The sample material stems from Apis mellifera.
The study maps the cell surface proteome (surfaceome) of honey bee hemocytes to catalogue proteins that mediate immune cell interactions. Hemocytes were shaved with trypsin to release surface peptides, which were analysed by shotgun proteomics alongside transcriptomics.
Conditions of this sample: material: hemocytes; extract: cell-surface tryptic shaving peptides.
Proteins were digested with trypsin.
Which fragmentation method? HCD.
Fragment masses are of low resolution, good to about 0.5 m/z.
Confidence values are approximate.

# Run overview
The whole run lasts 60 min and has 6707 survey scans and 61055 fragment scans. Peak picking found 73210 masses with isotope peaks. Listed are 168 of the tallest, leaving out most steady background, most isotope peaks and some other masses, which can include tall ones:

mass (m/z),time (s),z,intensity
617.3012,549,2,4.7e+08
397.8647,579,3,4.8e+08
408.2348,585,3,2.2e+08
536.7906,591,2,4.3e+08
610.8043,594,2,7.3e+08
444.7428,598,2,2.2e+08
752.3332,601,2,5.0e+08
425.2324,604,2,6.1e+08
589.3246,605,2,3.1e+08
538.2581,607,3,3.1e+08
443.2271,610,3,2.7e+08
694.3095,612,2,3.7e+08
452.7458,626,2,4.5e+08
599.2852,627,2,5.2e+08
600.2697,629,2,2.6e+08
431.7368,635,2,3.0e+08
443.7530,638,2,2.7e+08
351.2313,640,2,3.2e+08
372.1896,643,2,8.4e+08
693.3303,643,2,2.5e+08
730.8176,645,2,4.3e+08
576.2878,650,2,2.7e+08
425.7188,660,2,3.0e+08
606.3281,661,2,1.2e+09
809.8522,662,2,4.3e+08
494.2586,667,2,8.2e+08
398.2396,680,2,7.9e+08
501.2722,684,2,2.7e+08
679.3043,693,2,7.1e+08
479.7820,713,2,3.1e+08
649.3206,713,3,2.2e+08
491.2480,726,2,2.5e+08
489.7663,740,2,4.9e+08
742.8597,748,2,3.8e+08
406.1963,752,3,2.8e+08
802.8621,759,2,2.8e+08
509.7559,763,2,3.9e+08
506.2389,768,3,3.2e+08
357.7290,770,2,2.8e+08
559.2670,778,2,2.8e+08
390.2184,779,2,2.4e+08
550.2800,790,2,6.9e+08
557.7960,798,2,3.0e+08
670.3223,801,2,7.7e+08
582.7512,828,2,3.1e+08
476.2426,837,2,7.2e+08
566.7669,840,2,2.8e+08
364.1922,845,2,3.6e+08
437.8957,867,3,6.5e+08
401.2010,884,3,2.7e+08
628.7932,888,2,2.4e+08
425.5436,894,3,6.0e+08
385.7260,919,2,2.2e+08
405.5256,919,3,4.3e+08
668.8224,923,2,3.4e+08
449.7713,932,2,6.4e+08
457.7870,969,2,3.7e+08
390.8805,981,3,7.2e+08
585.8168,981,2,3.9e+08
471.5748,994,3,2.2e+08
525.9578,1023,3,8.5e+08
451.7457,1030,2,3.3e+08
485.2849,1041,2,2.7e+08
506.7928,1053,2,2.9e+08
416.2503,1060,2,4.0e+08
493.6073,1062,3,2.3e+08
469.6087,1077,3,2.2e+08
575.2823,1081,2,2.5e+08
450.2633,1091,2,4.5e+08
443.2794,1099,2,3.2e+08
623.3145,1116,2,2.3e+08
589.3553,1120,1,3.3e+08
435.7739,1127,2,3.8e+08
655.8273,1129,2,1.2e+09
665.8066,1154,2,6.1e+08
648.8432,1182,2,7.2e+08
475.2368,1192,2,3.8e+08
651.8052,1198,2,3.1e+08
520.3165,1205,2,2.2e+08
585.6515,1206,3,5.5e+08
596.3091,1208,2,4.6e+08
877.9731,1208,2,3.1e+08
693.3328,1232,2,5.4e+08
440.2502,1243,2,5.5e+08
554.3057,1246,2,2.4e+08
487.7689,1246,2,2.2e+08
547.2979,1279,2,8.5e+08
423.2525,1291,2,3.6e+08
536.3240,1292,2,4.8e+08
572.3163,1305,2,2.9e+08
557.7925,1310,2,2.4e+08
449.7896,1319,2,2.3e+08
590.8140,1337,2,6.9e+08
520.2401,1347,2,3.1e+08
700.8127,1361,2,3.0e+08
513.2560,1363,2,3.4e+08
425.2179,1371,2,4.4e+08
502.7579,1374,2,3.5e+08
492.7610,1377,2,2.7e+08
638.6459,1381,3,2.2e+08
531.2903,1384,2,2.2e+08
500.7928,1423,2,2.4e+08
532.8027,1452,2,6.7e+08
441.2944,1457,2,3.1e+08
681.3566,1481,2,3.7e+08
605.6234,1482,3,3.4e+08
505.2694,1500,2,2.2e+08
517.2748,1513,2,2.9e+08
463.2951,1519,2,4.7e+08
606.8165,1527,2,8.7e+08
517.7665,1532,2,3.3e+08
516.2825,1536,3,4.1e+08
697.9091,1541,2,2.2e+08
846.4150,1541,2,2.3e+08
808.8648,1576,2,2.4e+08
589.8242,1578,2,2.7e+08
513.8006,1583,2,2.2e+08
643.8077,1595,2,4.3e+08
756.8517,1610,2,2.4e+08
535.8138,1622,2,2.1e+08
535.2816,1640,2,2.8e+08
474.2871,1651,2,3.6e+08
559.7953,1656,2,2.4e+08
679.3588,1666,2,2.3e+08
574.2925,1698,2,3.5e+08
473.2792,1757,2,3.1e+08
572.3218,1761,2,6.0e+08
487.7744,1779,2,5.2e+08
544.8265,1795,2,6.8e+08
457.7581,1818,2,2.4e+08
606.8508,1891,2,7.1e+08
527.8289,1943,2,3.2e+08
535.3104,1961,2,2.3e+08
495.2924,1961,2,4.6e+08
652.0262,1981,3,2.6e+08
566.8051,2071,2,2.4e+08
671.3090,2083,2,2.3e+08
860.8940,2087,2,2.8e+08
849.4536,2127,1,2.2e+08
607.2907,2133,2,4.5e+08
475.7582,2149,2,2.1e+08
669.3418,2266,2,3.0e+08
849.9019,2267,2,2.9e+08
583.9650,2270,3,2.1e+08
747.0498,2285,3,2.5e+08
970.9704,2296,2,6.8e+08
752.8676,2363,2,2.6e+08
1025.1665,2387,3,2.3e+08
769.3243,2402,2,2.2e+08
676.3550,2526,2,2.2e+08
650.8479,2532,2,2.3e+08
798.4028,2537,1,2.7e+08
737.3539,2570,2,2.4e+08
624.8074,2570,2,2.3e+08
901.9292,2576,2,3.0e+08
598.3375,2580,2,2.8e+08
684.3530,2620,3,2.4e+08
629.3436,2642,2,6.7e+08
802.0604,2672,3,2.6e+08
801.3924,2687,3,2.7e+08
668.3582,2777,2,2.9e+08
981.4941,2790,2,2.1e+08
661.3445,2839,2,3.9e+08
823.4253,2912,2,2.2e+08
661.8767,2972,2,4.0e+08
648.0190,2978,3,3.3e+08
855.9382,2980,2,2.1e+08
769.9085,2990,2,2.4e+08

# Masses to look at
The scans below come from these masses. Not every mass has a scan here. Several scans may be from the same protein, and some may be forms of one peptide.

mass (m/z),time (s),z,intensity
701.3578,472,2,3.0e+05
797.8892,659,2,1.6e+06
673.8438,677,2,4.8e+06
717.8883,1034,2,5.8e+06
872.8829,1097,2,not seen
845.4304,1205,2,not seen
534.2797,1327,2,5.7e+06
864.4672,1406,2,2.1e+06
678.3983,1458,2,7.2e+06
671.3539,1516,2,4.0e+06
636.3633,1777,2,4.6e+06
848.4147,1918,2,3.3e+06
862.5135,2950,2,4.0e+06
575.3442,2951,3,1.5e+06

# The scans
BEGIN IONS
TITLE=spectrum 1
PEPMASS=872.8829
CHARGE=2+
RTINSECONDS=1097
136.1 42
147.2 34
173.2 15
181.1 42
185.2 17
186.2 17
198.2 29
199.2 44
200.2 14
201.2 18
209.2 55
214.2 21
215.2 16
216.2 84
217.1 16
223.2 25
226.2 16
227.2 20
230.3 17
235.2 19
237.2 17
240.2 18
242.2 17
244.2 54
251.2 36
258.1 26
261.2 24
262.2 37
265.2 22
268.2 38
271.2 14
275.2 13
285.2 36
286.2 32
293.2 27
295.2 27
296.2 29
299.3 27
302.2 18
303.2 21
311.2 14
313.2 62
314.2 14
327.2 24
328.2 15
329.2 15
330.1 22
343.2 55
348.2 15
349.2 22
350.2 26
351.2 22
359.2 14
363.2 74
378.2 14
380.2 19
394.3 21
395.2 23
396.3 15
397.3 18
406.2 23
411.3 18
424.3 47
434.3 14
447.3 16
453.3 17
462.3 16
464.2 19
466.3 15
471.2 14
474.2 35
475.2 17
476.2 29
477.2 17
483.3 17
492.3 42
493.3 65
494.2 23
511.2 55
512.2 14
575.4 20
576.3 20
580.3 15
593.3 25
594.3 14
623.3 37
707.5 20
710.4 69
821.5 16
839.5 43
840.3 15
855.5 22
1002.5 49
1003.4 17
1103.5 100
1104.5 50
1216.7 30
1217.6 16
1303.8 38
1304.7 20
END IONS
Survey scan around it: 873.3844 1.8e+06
Peptide call: EPSQSITYESMETDK 99%
From: Uncharacterized protein LOC551566 (LOC551566, A0A7M7L9E6)
Identified fragments:
* 147.2 = y1
* 262.2 = y2
* 363.2 = y3
* 492.3 = y4
* 623.3 = y5
* 710.4 = y6
* 839.5 = y7
* 1002.5 = y8
* 1103.5 = y9
* 1216.7 = y10
* 1303.8 = y11
* 227.2 = b2
* 314.2 = b3
* 209.2 = b2-H2O
* 296.2 = b3-H2O
* 424.3 = b4-H2O
* 511.2 = b5-H2O
* 199.2 = a2
* 136.1 = imm Y
* 840.3 = y7 isotope
* 1003.4 = y8 isotope
* 1104.5 = y9 isotope
* 1217.6 = y10 isotope
* 1304.7 = y11 isotope

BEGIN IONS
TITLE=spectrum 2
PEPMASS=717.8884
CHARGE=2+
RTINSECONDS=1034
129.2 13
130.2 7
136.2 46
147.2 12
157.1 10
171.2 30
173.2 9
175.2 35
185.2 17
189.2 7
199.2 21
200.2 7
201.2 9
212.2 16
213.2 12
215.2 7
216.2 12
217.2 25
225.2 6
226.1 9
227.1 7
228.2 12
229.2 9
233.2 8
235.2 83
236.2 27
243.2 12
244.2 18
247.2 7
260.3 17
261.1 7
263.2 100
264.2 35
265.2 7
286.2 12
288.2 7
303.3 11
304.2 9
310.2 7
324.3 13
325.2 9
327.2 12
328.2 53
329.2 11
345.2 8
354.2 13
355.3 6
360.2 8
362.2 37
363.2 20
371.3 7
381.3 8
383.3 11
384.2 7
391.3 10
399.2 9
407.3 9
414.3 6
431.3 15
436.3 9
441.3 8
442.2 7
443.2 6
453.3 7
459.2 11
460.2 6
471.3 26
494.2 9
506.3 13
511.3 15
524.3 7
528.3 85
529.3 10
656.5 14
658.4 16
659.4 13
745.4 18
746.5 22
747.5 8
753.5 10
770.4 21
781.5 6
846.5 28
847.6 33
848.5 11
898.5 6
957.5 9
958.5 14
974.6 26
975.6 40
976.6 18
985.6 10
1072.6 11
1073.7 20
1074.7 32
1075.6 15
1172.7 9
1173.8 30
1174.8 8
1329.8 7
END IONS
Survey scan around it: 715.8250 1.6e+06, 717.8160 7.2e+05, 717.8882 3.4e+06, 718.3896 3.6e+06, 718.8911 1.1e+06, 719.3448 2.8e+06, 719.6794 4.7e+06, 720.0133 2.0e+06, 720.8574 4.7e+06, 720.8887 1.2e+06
Peptide call: YVVVQTSGGQQLR 99%
From: Uncharacterized protein LOC551566 (LOC551566, A0A7M7L9E6)
Identified fragments:
* 175.2 = y1
* 288.2 = y2
* 658.4 = y6
* 745.4 = y7
* 846.5 = y8
* 974.6 = y9
* 1073.7 = y10
* 1172.7 = y11
* 263.2 = b2
* 362.2 = b3
* 157.1 = y1-H2O
* 957.5 = y9-NH3
* 345.2 = b3-NH3
* 235.2 = a2

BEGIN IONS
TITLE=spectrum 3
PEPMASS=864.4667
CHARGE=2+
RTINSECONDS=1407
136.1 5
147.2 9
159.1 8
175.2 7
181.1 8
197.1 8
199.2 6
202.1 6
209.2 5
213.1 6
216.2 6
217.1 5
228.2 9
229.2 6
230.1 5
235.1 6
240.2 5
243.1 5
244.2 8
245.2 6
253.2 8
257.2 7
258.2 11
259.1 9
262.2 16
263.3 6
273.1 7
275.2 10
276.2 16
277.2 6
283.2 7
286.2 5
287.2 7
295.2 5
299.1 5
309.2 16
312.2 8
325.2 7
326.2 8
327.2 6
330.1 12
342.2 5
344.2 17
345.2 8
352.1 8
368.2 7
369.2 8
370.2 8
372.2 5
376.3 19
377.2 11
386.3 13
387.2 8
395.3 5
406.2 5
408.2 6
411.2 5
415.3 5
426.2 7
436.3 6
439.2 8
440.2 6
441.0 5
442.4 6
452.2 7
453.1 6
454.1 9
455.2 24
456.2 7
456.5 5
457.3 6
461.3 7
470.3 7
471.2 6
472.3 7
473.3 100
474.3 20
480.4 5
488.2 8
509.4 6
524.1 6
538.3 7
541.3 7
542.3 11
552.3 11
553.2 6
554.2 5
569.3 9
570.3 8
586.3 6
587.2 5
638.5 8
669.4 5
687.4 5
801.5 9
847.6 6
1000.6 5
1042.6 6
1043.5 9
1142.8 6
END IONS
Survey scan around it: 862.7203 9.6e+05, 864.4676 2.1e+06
Peptide call: TGNNTVVLQNTIPTQK 99%
From: Uncharacterized protein LOC551566 (LOC551566, A0A7M7L9E6)
Identified fragments:
* 147.2 = y1
* 275.2 = y2
* 376.3 = y3
* 473.3 = y4
* 687.4 = y6
* 801.5 = y7
* 1042.6 = y9
* 159.1 = b2
* 273.1 = b3
* 488.2 = b5
* 257.2 = y2-H2O
* 258.2 = y2-NH3
* 455.2 = y4-H2O
* 369.2 = b4-H2O
* 470.3 = b5-H2O
* 569.3 = b6-H2O
* 474.3 = y4 isotope

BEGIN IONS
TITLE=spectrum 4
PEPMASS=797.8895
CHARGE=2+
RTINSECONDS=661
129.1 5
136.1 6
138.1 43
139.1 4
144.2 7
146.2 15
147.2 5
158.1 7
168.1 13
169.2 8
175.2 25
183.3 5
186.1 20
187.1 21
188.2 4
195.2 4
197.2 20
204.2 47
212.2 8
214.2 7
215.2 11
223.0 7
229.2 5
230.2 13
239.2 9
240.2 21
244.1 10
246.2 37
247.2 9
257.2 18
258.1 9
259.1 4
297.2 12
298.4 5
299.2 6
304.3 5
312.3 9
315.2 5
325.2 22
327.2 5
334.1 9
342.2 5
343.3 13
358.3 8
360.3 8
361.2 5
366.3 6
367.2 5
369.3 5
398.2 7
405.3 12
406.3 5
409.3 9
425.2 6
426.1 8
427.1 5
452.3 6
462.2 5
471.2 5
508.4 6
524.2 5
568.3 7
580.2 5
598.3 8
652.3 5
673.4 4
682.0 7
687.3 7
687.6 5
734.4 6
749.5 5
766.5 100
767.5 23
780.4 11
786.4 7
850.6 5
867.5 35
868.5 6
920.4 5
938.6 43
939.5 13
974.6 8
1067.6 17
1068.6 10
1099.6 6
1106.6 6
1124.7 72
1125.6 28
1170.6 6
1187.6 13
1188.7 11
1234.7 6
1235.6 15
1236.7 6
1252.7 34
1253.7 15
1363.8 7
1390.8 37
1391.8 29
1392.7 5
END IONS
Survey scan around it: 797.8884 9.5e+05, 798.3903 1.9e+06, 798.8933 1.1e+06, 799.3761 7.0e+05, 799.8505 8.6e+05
Peptide call: LTQQGEATPTYTER 99%
From: Uncharacterized protein LOC551566 (LOC551566, A0A7M7L9E6)
Identified fragments:
* 175.2 = y1
* 304.3 = y2
* 405.3 = y3
* 568.3 = y4
* 766.5 = y6
* 867.5 = y7
* 938.6 = y8
* 1067.6 = y9
* 1124.7 = y10
* 1252.7 = y11
* 215.2 = b2
* 343.3 = b3
* 158.1 = y1-NH3
* 749.5 = y6-NH3
* 850.6 = y7-NH3
* 1106.6 = y10-H2O
* 1234.7 = y11-H2O
* 1235.6 = y11-NH3
* 1363.8 = y12-NH3
* 197.2 = b2-H2O
* 325.2 = b3-H2O
* 187.1 = a2
* 315.2 = a3
* 767.5 = y6 isotope
* 868.5 = y7 isotope
* 939.5 = y8 isotope
* 1068.6 = y9 isotope
* 1125.6 = y10 isotope
* 1236.7 = y11-NH3 isotope
* 1253.7 = y11 isotope

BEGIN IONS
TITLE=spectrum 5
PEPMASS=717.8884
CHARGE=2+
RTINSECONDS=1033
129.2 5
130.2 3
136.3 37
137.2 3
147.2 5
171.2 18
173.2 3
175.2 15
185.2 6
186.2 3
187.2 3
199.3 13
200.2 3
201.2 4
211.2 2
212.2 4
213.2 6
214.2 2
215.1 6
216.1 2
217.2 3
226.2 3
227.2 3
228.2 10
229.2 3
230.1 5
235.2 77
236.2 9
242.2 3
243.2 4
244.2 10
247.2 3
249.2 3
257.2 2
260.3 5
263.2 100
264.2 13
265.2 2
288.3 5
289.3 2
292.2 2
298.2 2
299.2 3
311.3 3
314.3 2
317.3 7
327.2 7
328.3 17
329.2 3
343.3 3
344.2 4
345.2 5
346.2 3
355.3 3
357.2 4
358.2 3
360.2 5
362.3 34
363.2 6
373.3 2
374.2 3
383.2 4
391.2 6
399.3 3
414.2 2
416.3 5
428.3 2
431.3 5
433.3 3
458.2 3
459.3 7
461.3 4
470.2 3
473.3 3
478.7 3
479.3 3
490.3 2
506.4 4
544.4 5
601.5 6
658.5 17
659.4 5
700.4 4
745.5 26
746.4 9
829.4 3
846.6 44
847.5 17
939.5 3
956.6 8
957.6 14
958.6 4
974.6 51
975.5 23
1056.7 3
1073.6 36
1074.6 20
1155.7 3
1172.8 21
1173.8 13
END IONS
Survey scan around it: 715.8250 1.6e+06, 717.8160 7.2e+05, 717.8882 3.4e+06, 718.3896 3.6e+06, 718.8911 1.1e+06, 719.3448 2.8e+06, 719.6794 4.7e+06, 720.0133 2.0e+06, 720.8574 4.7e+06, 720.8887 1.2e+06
Same precursor as scan 2 and at about the same time. Recurring here: that scan's y1, y2, y6, y7, y8, y9, y10 and y11.
Peptide call: YVVVQTSGGQQLR 99%
From: Uncharacterized protein LOC551566 (LOC551566, A0A7M7L9E6)
Identified fragments:
* 175.2 = y1
* 288.3 = y2
* 416.3 = y3
* 544.4 = y4
* 601.5 = y5
* 658.5 = y6
* 745.5 = y7
* 846.6 = y8
* 974.6 = y9
* 1073.6 = y10
* 1172.8 = y11
* 263.2 = b2
* 362.3 = b3
* 461.3 = b4
* 399.3 = y3-NH3
* 956.6 = y9-H2O
* 957.6 = y9-NH3
* 1056.7 = y10-NH3
* 1155.7 = y11-NH3
* 235.2 = a2
* 433.3 = a4
* 363.2 = b3 isotope
* 659.4 = y6 isotope
* 746.4 = y7 isotope
* 847.5 = y8 isotope
* 958.6 = y9-NH3 isotope
* 975.5 = y9 isotope
* 1074.6 = y10 isotope
* 1173.8 = y11 isotope

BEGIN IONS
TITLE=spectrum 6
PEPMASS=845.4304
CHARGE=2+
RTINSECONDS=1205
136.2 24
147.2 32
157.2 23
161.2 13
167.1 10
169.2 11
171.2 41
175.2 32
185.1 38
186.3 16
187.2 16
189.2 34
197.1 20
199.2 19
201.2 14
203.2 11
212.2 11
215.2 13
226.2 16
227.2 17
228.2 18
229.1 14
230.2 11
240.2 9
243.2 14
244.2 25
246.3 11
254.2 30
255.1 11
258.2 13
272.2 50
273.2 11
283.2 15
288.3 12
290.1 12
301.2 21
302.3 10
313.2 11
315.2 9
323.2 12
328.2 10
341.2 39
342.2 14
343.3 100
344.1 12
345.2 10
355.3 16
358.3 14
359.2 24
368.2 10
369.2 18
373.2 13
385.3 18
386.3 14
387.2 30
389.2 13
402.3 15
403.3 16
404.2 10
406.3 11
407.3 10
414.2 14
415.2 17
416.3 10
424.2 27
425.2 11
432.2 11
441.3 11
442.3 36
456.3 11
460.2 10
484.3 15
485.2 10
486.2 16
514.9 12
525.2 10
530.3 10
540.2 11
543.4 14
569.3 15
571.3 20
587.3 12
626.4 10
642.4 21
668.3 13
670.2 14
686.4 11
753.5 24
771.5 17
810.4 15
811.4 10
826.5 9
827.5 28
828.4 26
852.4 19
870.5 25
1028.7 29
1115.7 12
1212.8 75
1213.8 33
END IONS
Peptide call: TSTSTPSPSSDVTVPVK 99%
From: Uncharacterized protein LOC551566 (LOC551566, A0A7M7L9E6)
Identified fragments:
* 147.2 = y1
* 246.3 = y2
* 343.3 = y3
* 442.3 = y4
* 543.4 = y5
* 642.4 = y6
* 1028.7 = y10
* 514.9 = y10++
* 1115.7 = y11
* 1212.8 = y12
* 189.2 = b2
* 290.1 = b3
* 827.5 = y8-NH3
* 171.2 = b2-H2O
* 272.2 = b3-H2O
* 359.2 = b4-H2O
* 460.2 = b5-H2O
* 161.2 = a2
* 1213.8 = y12 isotope

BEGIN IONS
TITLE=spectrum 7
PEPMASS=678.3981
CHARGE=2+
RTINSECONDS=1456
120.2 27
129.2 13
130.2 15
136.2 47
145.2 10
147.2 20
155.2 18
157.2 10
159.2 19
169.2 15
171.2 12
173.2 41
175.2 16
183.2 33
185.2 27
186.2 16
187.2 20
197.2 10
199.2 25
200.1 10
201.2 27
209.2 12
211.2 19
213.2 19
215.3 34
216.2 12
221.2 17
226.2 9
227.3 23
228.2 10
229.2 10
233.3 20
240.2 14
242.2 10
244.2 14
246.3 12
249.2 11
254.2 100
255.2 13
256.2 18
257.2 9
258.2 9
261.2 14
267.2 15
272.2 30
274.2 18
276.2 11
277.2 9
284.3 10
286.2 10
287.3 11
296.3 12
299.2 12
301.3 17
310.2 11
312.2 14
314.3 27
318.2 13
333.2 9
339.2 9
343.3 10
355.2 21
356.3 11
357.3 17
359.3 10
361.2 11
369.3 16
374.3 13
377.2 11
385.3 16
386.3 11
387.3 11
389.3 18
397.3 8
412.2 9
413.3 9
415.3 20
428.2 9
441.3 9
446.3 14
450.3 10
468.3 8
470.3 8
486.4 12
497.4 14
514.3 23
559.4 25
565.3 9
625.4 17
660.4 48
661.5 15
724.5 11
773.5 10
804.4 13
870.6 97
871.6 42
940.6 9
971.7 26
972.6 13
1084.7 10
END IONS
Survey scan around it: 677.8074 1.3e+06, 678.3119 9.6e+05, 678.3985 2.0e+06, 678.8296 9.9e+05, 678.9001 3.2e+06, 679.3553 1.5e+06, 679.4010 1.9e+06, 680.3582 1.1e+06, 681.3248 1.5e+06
Peptide call: ATVLTPITGQQVK 99%
From: Uncharacterized protein LOC551566 (LOC551566, A0A7M7L9E6)
Identified fragments:
* 147.2 = y1
* 246.3 = y2
* 374.3 = y3
* 559.4 = y5
* 660.4 = y6
* 773.5 = y7
* 870.6 = y8
* 971.7 = y9
* 1084.7 = y10
* 173.2 = b2
* 272.2 = b3
* 385.3 = b4
* 486.4 = b5
* 155.2 = b2-H2O
* 254.2 = b3-H2O
* 468.3 = b5-H2O
* 145.2 = a2
* 244.2 = a3
* 357.3 = a4 or y3-NH3
* 661.5 = y6 isotope
* 871.6 = y8 isotope
* 972.6 = y9 isotope

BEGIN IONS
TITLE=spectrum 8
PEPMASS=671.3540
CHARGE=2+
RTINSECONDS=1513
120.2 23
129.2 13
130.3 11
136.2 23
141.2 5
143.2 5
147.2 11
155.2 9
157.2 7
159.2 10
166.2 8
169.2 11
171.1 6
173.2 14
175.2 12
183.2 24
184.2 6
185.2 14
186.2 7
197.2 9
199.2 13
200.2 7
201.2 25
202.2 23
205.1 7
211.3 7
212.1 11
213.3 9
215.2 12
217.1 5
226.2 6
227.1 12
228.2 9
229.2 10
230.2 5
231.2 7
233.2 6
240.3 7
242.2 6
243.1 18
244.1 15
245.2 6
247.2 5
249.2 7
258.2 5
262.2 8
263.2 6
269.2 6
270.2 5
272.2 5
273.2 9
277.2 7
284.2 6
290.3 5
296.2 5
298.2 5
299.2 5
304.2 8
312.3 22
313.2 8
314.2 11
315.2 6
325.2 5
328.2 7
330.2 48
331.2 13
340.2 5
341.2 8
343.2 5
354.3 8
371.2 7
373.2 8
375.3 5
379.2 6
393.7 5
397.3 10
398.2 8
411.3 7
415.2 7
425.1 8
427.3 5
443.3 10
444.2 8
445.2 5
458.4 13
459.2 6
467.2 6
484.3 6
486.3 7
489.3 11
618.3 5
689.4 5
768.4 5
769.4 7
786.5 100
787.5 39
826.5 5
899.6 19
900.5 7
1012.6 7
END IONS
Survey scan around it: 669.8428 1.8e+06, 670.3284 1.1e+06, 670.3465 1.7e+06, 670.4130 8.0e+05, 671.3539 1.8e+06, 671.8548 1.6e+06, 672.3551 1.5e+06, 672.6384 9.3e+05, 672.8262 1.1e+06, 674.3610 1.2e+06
Peptide call: EAEILPAESLNR 99%
From: Uncharacterized protein LOC551566 (LOC551566, A0A7M7L9E6)
Identified fragments:
* 175.2 = y1
* 489.3 = y4
* 618.3 = y5
* 689.4 = y6
* 786.5 = y7
* 899.6 = y8
* 1012.6 = y9
* 201.2 = b2
* 330.2 = b3
* 443.3 = b4
* 157.2 = y1-H2O
* 272.2 = y2-NH3
* 768.4 = y7-H2O
* 769.4 = y7-NH3
* 183.2 = b2-H2O
* 312.3 = b3-H2O
* 173.2 = a2
* 415.2 = a4
* 787.5 = y7 isotope
* 900.5 = y8 isotope

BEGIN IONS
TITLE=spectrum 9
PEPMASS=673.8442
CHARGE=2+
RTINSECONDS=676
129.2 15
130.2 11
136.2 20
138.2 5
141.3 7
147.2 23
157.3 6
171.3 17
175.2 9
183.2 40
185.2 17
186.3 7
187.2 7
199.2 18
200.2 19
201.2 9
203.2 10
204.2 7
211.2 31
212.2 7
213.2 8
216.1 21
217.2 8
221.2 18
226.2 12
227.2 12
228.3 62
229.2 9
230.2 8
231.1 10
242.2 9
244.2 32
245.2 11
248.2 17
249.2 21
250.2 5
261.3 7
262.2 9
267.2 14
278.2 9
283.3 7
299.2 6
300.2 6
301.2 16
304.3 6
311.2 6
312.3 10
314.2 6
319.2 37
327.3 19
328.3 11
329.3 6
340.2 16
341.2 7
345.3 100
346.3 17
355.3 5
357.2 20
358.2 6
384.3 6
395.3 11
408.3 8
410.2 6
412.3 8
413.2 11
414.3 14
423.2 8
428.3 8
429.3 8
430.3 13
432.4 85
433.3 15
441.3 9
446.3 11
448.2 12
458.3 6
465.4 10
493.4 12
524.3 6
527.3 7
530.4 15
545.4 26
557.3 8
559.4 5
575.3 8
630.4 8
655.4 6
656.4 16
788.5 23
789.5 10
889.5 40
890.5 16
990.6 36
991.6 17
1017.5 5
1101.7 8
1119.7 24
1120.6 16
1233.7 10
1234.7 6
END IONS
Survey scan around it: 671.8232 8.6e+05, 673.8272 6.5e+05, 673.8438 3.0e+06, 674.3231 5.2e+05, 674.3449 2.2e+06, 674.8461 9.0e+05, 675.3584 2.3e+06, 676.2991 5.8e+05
Peptide call: LNETTNEISPTK 99%
From: Uncharacterized protein LOC551566 (LOC551566, A0A7M7L9E6)
Identified fragments:
* 147.2 = y1
* 248.2 = y2
* 345.3 = y3
* 432.4 = y4
* 545.4 = y5
* 788.5 = y7
* 889.5 = y8
* 990.6 = y9
* 1119.7 = y10
* 1233.7 = y11
* 228.3 = b2
* 357.2 = b3
* 458.3 = b4
* 559.4 = b5
* 129.2 = y1-H2O
* 327.3 = y3-H2O
* 414.3 = y4-H2O
* 1101.7 = y10-H2O
* 211.2 = b2-NH3
* 340.2 = b3-NH3
* 441.3 = b4-NH3
* 655.4 = b6-H2O
* 656.4 = b6-NH3
* 200.2 = a2
* 430.3 = a4
* 358.2 = b3 isotope
* 433.3 = y4 isotope
* 789.5 = y7 isotope
* 890.5 = y8 isotope
* 991.6 = y9 isotope
* 1120.6 = y10 isotope
* 1234.7 = y11 isotope

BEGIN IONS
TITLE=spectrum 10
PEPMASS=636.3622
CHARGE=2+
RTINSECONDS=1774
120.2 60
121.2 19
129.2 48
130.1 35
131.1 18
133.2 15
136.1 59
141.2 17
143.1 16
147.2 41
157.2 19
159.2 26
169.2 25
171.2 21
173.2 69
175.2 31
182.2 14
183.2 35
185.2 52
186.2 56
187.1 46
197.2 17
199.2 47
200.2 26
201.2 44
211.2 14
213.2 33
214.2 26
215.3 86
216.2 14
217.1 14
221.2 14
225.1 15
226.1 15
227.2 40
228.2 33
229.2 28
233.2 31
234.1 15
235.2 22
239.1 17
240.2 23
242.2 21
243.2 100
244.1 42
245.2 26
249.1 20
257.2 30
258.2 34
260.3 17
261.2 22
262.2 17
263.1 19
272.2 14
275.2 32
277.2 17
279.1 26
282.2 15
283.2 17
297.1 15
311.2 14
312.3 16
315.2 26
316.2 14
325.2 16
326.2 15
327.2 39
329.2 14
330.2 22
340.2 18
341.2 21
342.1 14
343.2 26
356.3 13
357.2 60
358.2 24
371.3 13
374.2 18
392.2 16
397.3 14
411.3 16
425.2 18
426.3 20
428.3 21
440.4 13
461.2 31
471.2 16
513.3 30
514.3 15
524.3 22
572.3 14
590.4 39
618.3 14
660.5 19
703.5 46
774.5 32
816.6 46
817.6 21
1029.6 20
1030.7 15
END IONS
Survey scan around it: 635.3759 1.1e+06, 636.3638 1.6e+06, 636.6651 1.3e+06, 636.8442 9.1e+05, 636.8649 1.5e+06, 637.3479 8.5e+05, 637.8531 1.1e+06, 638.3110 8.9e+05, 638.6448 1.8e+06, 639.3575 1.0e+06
Peptide call: LENVLIESVQK 99%
From: Uncharacterized protein LOC551566 (LOC551566, A0A7M7L9E6)
Identified fragments:
* 147.2 = y1
* 275.2 = y2
* 374.2 = y3
* 461.2 = y4
* 590.4 = y5
* 703.5 = y6
* 816.6 = y7
* 1029.6 = y9
* 243.2 = b2
* 357.2 = b3
* 129.2 = y1-H2O
* 257.2 = y2-H2O
* 356.3 = y3-H2O
* 225.1 = b2-H2O
* 340.2 = b3-NH3
* 215.3 = a2
* 329.2 = a3
* 428.3 = a4
* 817.6 = y7 isotope
* 1030.7 = y9 isotope

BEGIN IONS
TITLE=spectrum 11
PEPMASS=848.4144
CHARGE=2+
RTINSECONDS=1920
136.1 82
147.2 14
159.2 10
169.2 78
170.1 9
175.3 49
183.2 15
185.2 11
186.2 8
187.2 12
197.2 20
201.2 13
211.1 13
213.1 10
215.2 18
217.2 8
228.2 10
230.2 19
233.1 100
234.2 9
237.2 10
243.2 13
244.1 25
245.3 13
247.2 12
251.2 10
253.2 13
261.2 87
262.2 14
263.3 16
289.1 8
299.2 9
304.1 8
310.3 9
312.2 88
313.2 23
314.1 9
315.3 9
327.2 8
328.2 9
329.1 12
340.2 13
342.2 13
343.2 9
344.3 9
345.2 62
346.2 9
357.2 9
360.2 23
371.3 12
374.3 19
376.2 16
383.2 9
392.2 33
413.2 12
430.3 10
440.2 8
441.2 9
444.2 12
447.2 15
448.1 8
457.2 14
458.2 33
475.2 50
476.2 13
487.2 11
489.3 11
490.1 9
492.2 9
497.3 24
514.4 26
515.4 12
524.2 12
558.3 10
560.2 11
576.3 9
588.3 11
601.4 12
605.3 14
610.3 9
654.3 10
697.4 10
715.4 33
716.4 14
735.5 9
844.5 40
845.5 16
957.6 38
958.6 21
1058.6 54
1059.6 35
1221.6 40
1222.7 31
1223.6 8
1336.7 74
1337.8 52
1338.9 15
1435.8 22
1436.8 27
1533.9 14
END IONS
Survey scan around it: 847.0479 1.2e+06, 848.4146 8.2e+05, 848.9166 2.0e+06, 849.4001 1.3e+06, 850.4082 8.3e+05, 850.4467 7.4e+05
Peptide call: YPVDYTLENSPIER 99%
From: Uncharacterized protein LOC551566 (LOC551566, A0A7M7L9E6)
Identified fragments:
* 175.3 = y1
* 304.1 = y2
* 514.4 = y4
* 601.4 = y5
* 715.4 = y6
* 844.5 = y7
* 957.6 = y8
* 1058.6 = y9
* 1221.6 = y10
* 1336.7 = y11
* 1435.8 = y12
* 261.2 = b2
* 360.2 = b3
* 475.2 = b4
* 497.3 = y4-NH3
* 697.4 = y6-H2O
* 243.2 = b2-H2O
* 342.2 = b3-H2O
* 457.2 = b4-H2O
* 233.1 = a2
* 610.3 = a5
* 476.2 = b4 isotope
* 515.4 = y4 isotope
* 716.4 = y6 isotope
* 845.5 = y7 isotope
* 958.6 = y8 isotope
* 1059.6 = y9 isotope
* 1222.7 = y10 isotope
* 1337.8 = y11 isotope

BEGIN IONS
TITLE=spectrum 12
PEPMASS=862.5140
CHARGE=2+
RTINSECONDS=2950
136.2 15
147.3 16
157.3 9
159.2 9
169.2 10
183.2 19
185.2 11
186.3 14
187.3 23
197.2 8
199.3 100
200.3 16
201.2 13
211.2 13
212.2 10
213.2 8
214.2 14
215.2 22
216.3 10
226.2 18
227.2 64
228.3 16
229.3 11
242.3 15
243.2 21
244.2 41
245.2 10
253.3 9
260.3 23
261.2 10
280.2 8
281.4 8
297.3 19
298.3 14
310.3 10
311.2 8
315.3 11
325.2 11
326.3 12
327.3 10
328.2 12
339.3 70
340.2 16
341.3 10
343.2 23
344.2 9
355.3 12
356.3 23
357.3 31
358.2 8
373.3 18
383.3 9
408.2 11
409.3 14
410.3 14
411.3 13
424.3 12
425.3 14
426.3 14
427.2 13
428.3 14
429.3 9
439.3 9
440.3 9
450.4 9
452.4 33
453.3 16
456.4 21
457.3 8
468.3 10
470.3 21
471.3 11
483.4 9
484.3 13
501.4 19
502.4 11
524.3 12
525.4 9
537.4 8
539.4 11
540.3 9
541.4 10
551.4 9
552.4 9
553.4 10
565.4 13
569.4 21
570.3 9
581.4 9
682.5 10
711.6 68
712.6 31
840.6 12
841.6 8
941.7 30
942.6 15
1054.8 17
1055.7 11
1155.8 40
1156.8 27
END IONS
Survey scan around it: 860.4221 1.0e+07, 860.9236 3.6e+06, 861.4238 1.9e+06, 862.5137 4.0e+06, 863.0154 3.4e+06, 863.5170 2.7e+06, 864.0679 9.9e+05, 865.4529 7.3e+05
Peptide call: IIENVTLTEPLQILK 99%
From: Uncharacterized protein LOC551566 (LOC551566, A0A7M7L9E6)
Identified fragments:
* 147.3 = y1
* 260.3 = y2
* 373.3 = y3
* 501.4 = y4
* 711.6 = y6
* 840.6 = y7
* 941.7 = y8
* 1054.8 = y9
* 1155.8 = y10
* 227.2 = b2
* 356.3 = b3
* 470.3 = b4
* 569.4 = b5
* 242.3 = y2-H2O
* 243.2 = y2-NH3
* 483.4 = y4-H2O
* 484.3 = y4-NH3
* 452.4 = b4-H2O
* 551.4 = b5-H2O
* 199.3 = a2
* 328.2 = a3
* 541.4 = a5
* 570.3 = b5 isotope
* 712.6 = y6 isotope
* 841.6 = y7 isotope
* 942.6 = y8 isotope
* 1055.7 = y9 isotope
* 1156.8 = y10 isotope

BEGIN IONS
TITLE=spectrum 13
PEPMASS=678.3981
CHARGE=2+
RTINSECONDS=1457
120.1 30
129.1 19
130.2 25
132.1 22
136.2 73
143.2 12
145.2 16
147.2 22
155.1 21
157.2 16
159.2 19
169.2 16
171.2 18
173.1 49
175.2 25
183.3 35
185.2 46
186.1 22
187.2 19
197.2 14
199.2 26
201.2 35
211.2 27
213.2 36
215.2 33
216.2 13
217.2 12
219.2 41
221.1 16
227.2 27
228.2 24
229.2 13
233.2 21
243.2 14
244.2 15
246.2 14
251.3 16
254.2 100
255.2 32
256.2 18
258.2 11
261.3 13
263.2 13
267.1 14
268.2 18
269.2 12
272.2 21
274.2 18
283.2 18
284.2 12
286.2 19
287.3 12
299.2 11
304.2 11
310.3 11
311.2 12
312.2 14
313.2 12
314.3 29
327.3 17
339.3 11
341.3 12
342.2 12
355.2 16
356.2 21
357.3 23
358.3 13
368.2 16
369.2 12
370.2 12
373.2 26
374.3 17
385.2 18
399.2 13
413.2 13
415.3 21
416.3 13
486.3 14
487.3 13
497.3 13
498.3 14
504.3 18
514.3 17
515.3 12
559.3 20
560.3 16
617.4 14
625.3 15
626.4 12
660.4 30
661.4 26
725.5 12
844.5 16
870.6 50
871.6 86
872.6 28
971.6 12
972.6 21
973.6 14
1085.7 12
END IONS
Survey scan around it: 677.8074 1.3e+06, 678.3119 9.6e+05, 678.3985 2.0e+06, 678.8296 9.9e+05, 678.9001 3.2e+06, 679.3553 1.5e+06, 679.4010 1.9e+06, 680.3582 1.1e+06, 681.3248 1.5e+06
The same precursor as scan 7 and at about the same time. Recurring here: that scan's b4, b5, y1, y2, y5, y6, y8 and y9.
Peptide call: ATVLTPITGQQVK 99%
From: Uncharacterized protein LOC551566 (LOC551566, A0A7M7L9E6)
Identified fragments:
* 147.2 = y1
* 246.2 = y2
* 559.3 = y5
* 660.4 = y6
* 870.6 = y8
* 971.6 = y9
* 173.1 = b2
* 272.2 = b3
* 385.2 = b4
* 486.3 = b5
* 129.1 = y1-H2O
* 356.2 = y3-H2O
* 155.1 = b2-H2O
* 254.2 = b3-H2O
* 145.2 = a2
* 244.2 = a3
* 357.3 = a4 or y3-NH3

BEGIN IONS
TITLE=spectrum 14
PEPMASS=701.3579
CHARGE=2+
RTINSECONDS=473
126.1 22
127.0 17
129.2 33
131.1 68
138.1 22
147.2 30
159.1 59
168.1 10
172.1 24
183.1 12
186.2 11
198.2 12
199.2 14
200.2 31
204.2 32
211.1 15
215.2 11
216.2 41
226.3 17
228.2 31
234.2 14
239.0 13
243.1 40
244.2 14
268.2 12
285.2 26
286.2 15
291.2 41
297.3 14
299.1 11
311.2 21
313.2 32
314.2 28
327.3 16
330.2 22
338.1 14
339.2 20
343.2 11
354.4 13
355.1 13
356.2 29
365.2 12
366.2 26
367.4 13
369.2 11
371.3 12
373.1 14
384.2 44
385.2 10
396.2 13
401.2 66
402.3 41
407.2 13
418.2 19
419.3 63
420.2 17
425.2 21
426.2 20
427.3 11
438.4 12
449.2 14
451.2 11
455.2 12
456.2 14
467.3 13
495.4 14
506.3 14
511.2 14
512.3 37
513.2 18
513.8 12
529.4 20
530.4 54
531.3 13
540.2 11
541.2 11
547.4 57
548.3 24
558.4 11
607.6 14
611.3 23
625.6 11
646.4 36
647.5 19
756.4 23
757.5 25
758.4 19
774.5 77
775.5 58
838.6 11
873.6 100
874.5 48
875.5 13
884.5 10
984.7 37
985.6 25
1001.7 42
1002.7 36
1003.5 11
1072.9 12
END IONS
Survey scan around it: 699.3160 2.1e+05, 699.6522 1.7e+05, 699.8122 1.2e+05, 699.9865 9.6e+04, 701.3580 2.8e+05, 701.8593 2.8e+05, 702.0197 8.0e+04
Peptide call: SAGNAQVQVQQGSK 99%
From: Uncharacterized protein LOC551566 (LOC551566, A0A7M7L9E6)
Identified fragments:
* 147.2 = y1
* 234.2 = y2
* 291.2 = y3
* 419.3 = y4
* 547.4 = y5
* 646.4 = y6
* 774.5 = y7
* 873.6 = y8
* 1001.7 = y9
* 159.1 = b2
* 216.2 = b3
* 330.2 = b4
* 401.2 = b5
* 756.4 = b8
* 129.2 = y1-H2O
* 757.5 = y7-NH3
* 198.2 = b3-H2O
* 313.2 = b4-NH3
* 384.2 = b5-NH3
* 511.2 = b6-H2O
* 512.3 = b6-NH3
* 611.3 = b7-NH3
* 131.1 = a2
* 529.4 = b6 or y5-H2O
* 385.2 = b5-NH3 isotope
* 420.2 = y4 isotope
* 548.3 = y5 isotope
* 647.5 = y6 isotope
* 874.5 = y8 isotope

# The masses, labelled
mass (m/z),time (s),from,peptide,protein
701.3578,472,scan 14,SAGNAQVQVQQGSK,Uncharacterized protein LOC551566 (A0A7M7L9E6)
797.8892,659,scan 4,LTQQGEATPTYTER,Uncharacterized protein LOC551566 (A0A7M7L9E6)
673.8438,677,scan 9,LNETTNEISPTK,Uncharacterized protein LOC551566 (A0A7M7L9E6)
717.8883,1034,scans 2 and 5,YVVVQTSGGQQLR,Uncharacterized protein LOC551566 (A0A7M7L9E6)
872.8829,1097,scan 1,EPSQSITYESMETDK,Uncharacterized protein LOC551566 (A0A7M7L9E6)
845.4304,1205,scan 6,TSTSTPSPSSDVTVPVK,Uncharacterized protein LOC551566 (A0A7M7L9E6)
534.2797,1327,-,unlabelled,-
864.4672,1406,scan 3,TGNNTVVLQNTIPTQK,Uncharacterized protein LOC551566 (A0A7M7L9E6)
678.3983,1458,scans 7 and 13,ATVLTPITGQQVK,Uncharacterized protein LOC551566 (A0A7M7L9E6)
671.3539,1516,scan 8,EAEILPAESLNR,Uncharacterized protein LOC551566 (A0A7M7L9E6)
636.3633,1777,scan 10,LENVLIESVQK,Uncharacterized protein LOC551566 (A0A7M7L9E6)
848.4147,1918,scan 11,YPVDYTLENSPIER,Uncharacterized protein LOC551566 (A0A7M7L9E6)
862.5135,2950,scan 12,IIENVTLTEPLQILK,Uncharacterized protein LOC551566 (A0A7M7L9E6)
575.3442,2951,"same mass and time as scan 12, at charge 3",IIENVTLTEPLQILK,Uncharacterized protein LOC551566 (A0A7M7L9E6)

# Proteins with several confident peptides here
- Scans 1, 2, 3, 4, 5, 6, 7, 8, 9, 10, 11, 12, 13 and 14: 12 peptides of Uncharacterized protein LOC551566 (LOC551566, A0A7M7L9E6). These scans cover residues 1301-1317, 1324-1338, 1509-1520, 1580-1592, 1612-1625, 1795-1807, 1855-1870, 2038-2048, 2615-2626, 2719-2733 and 3085-3112 of its 3128 residues.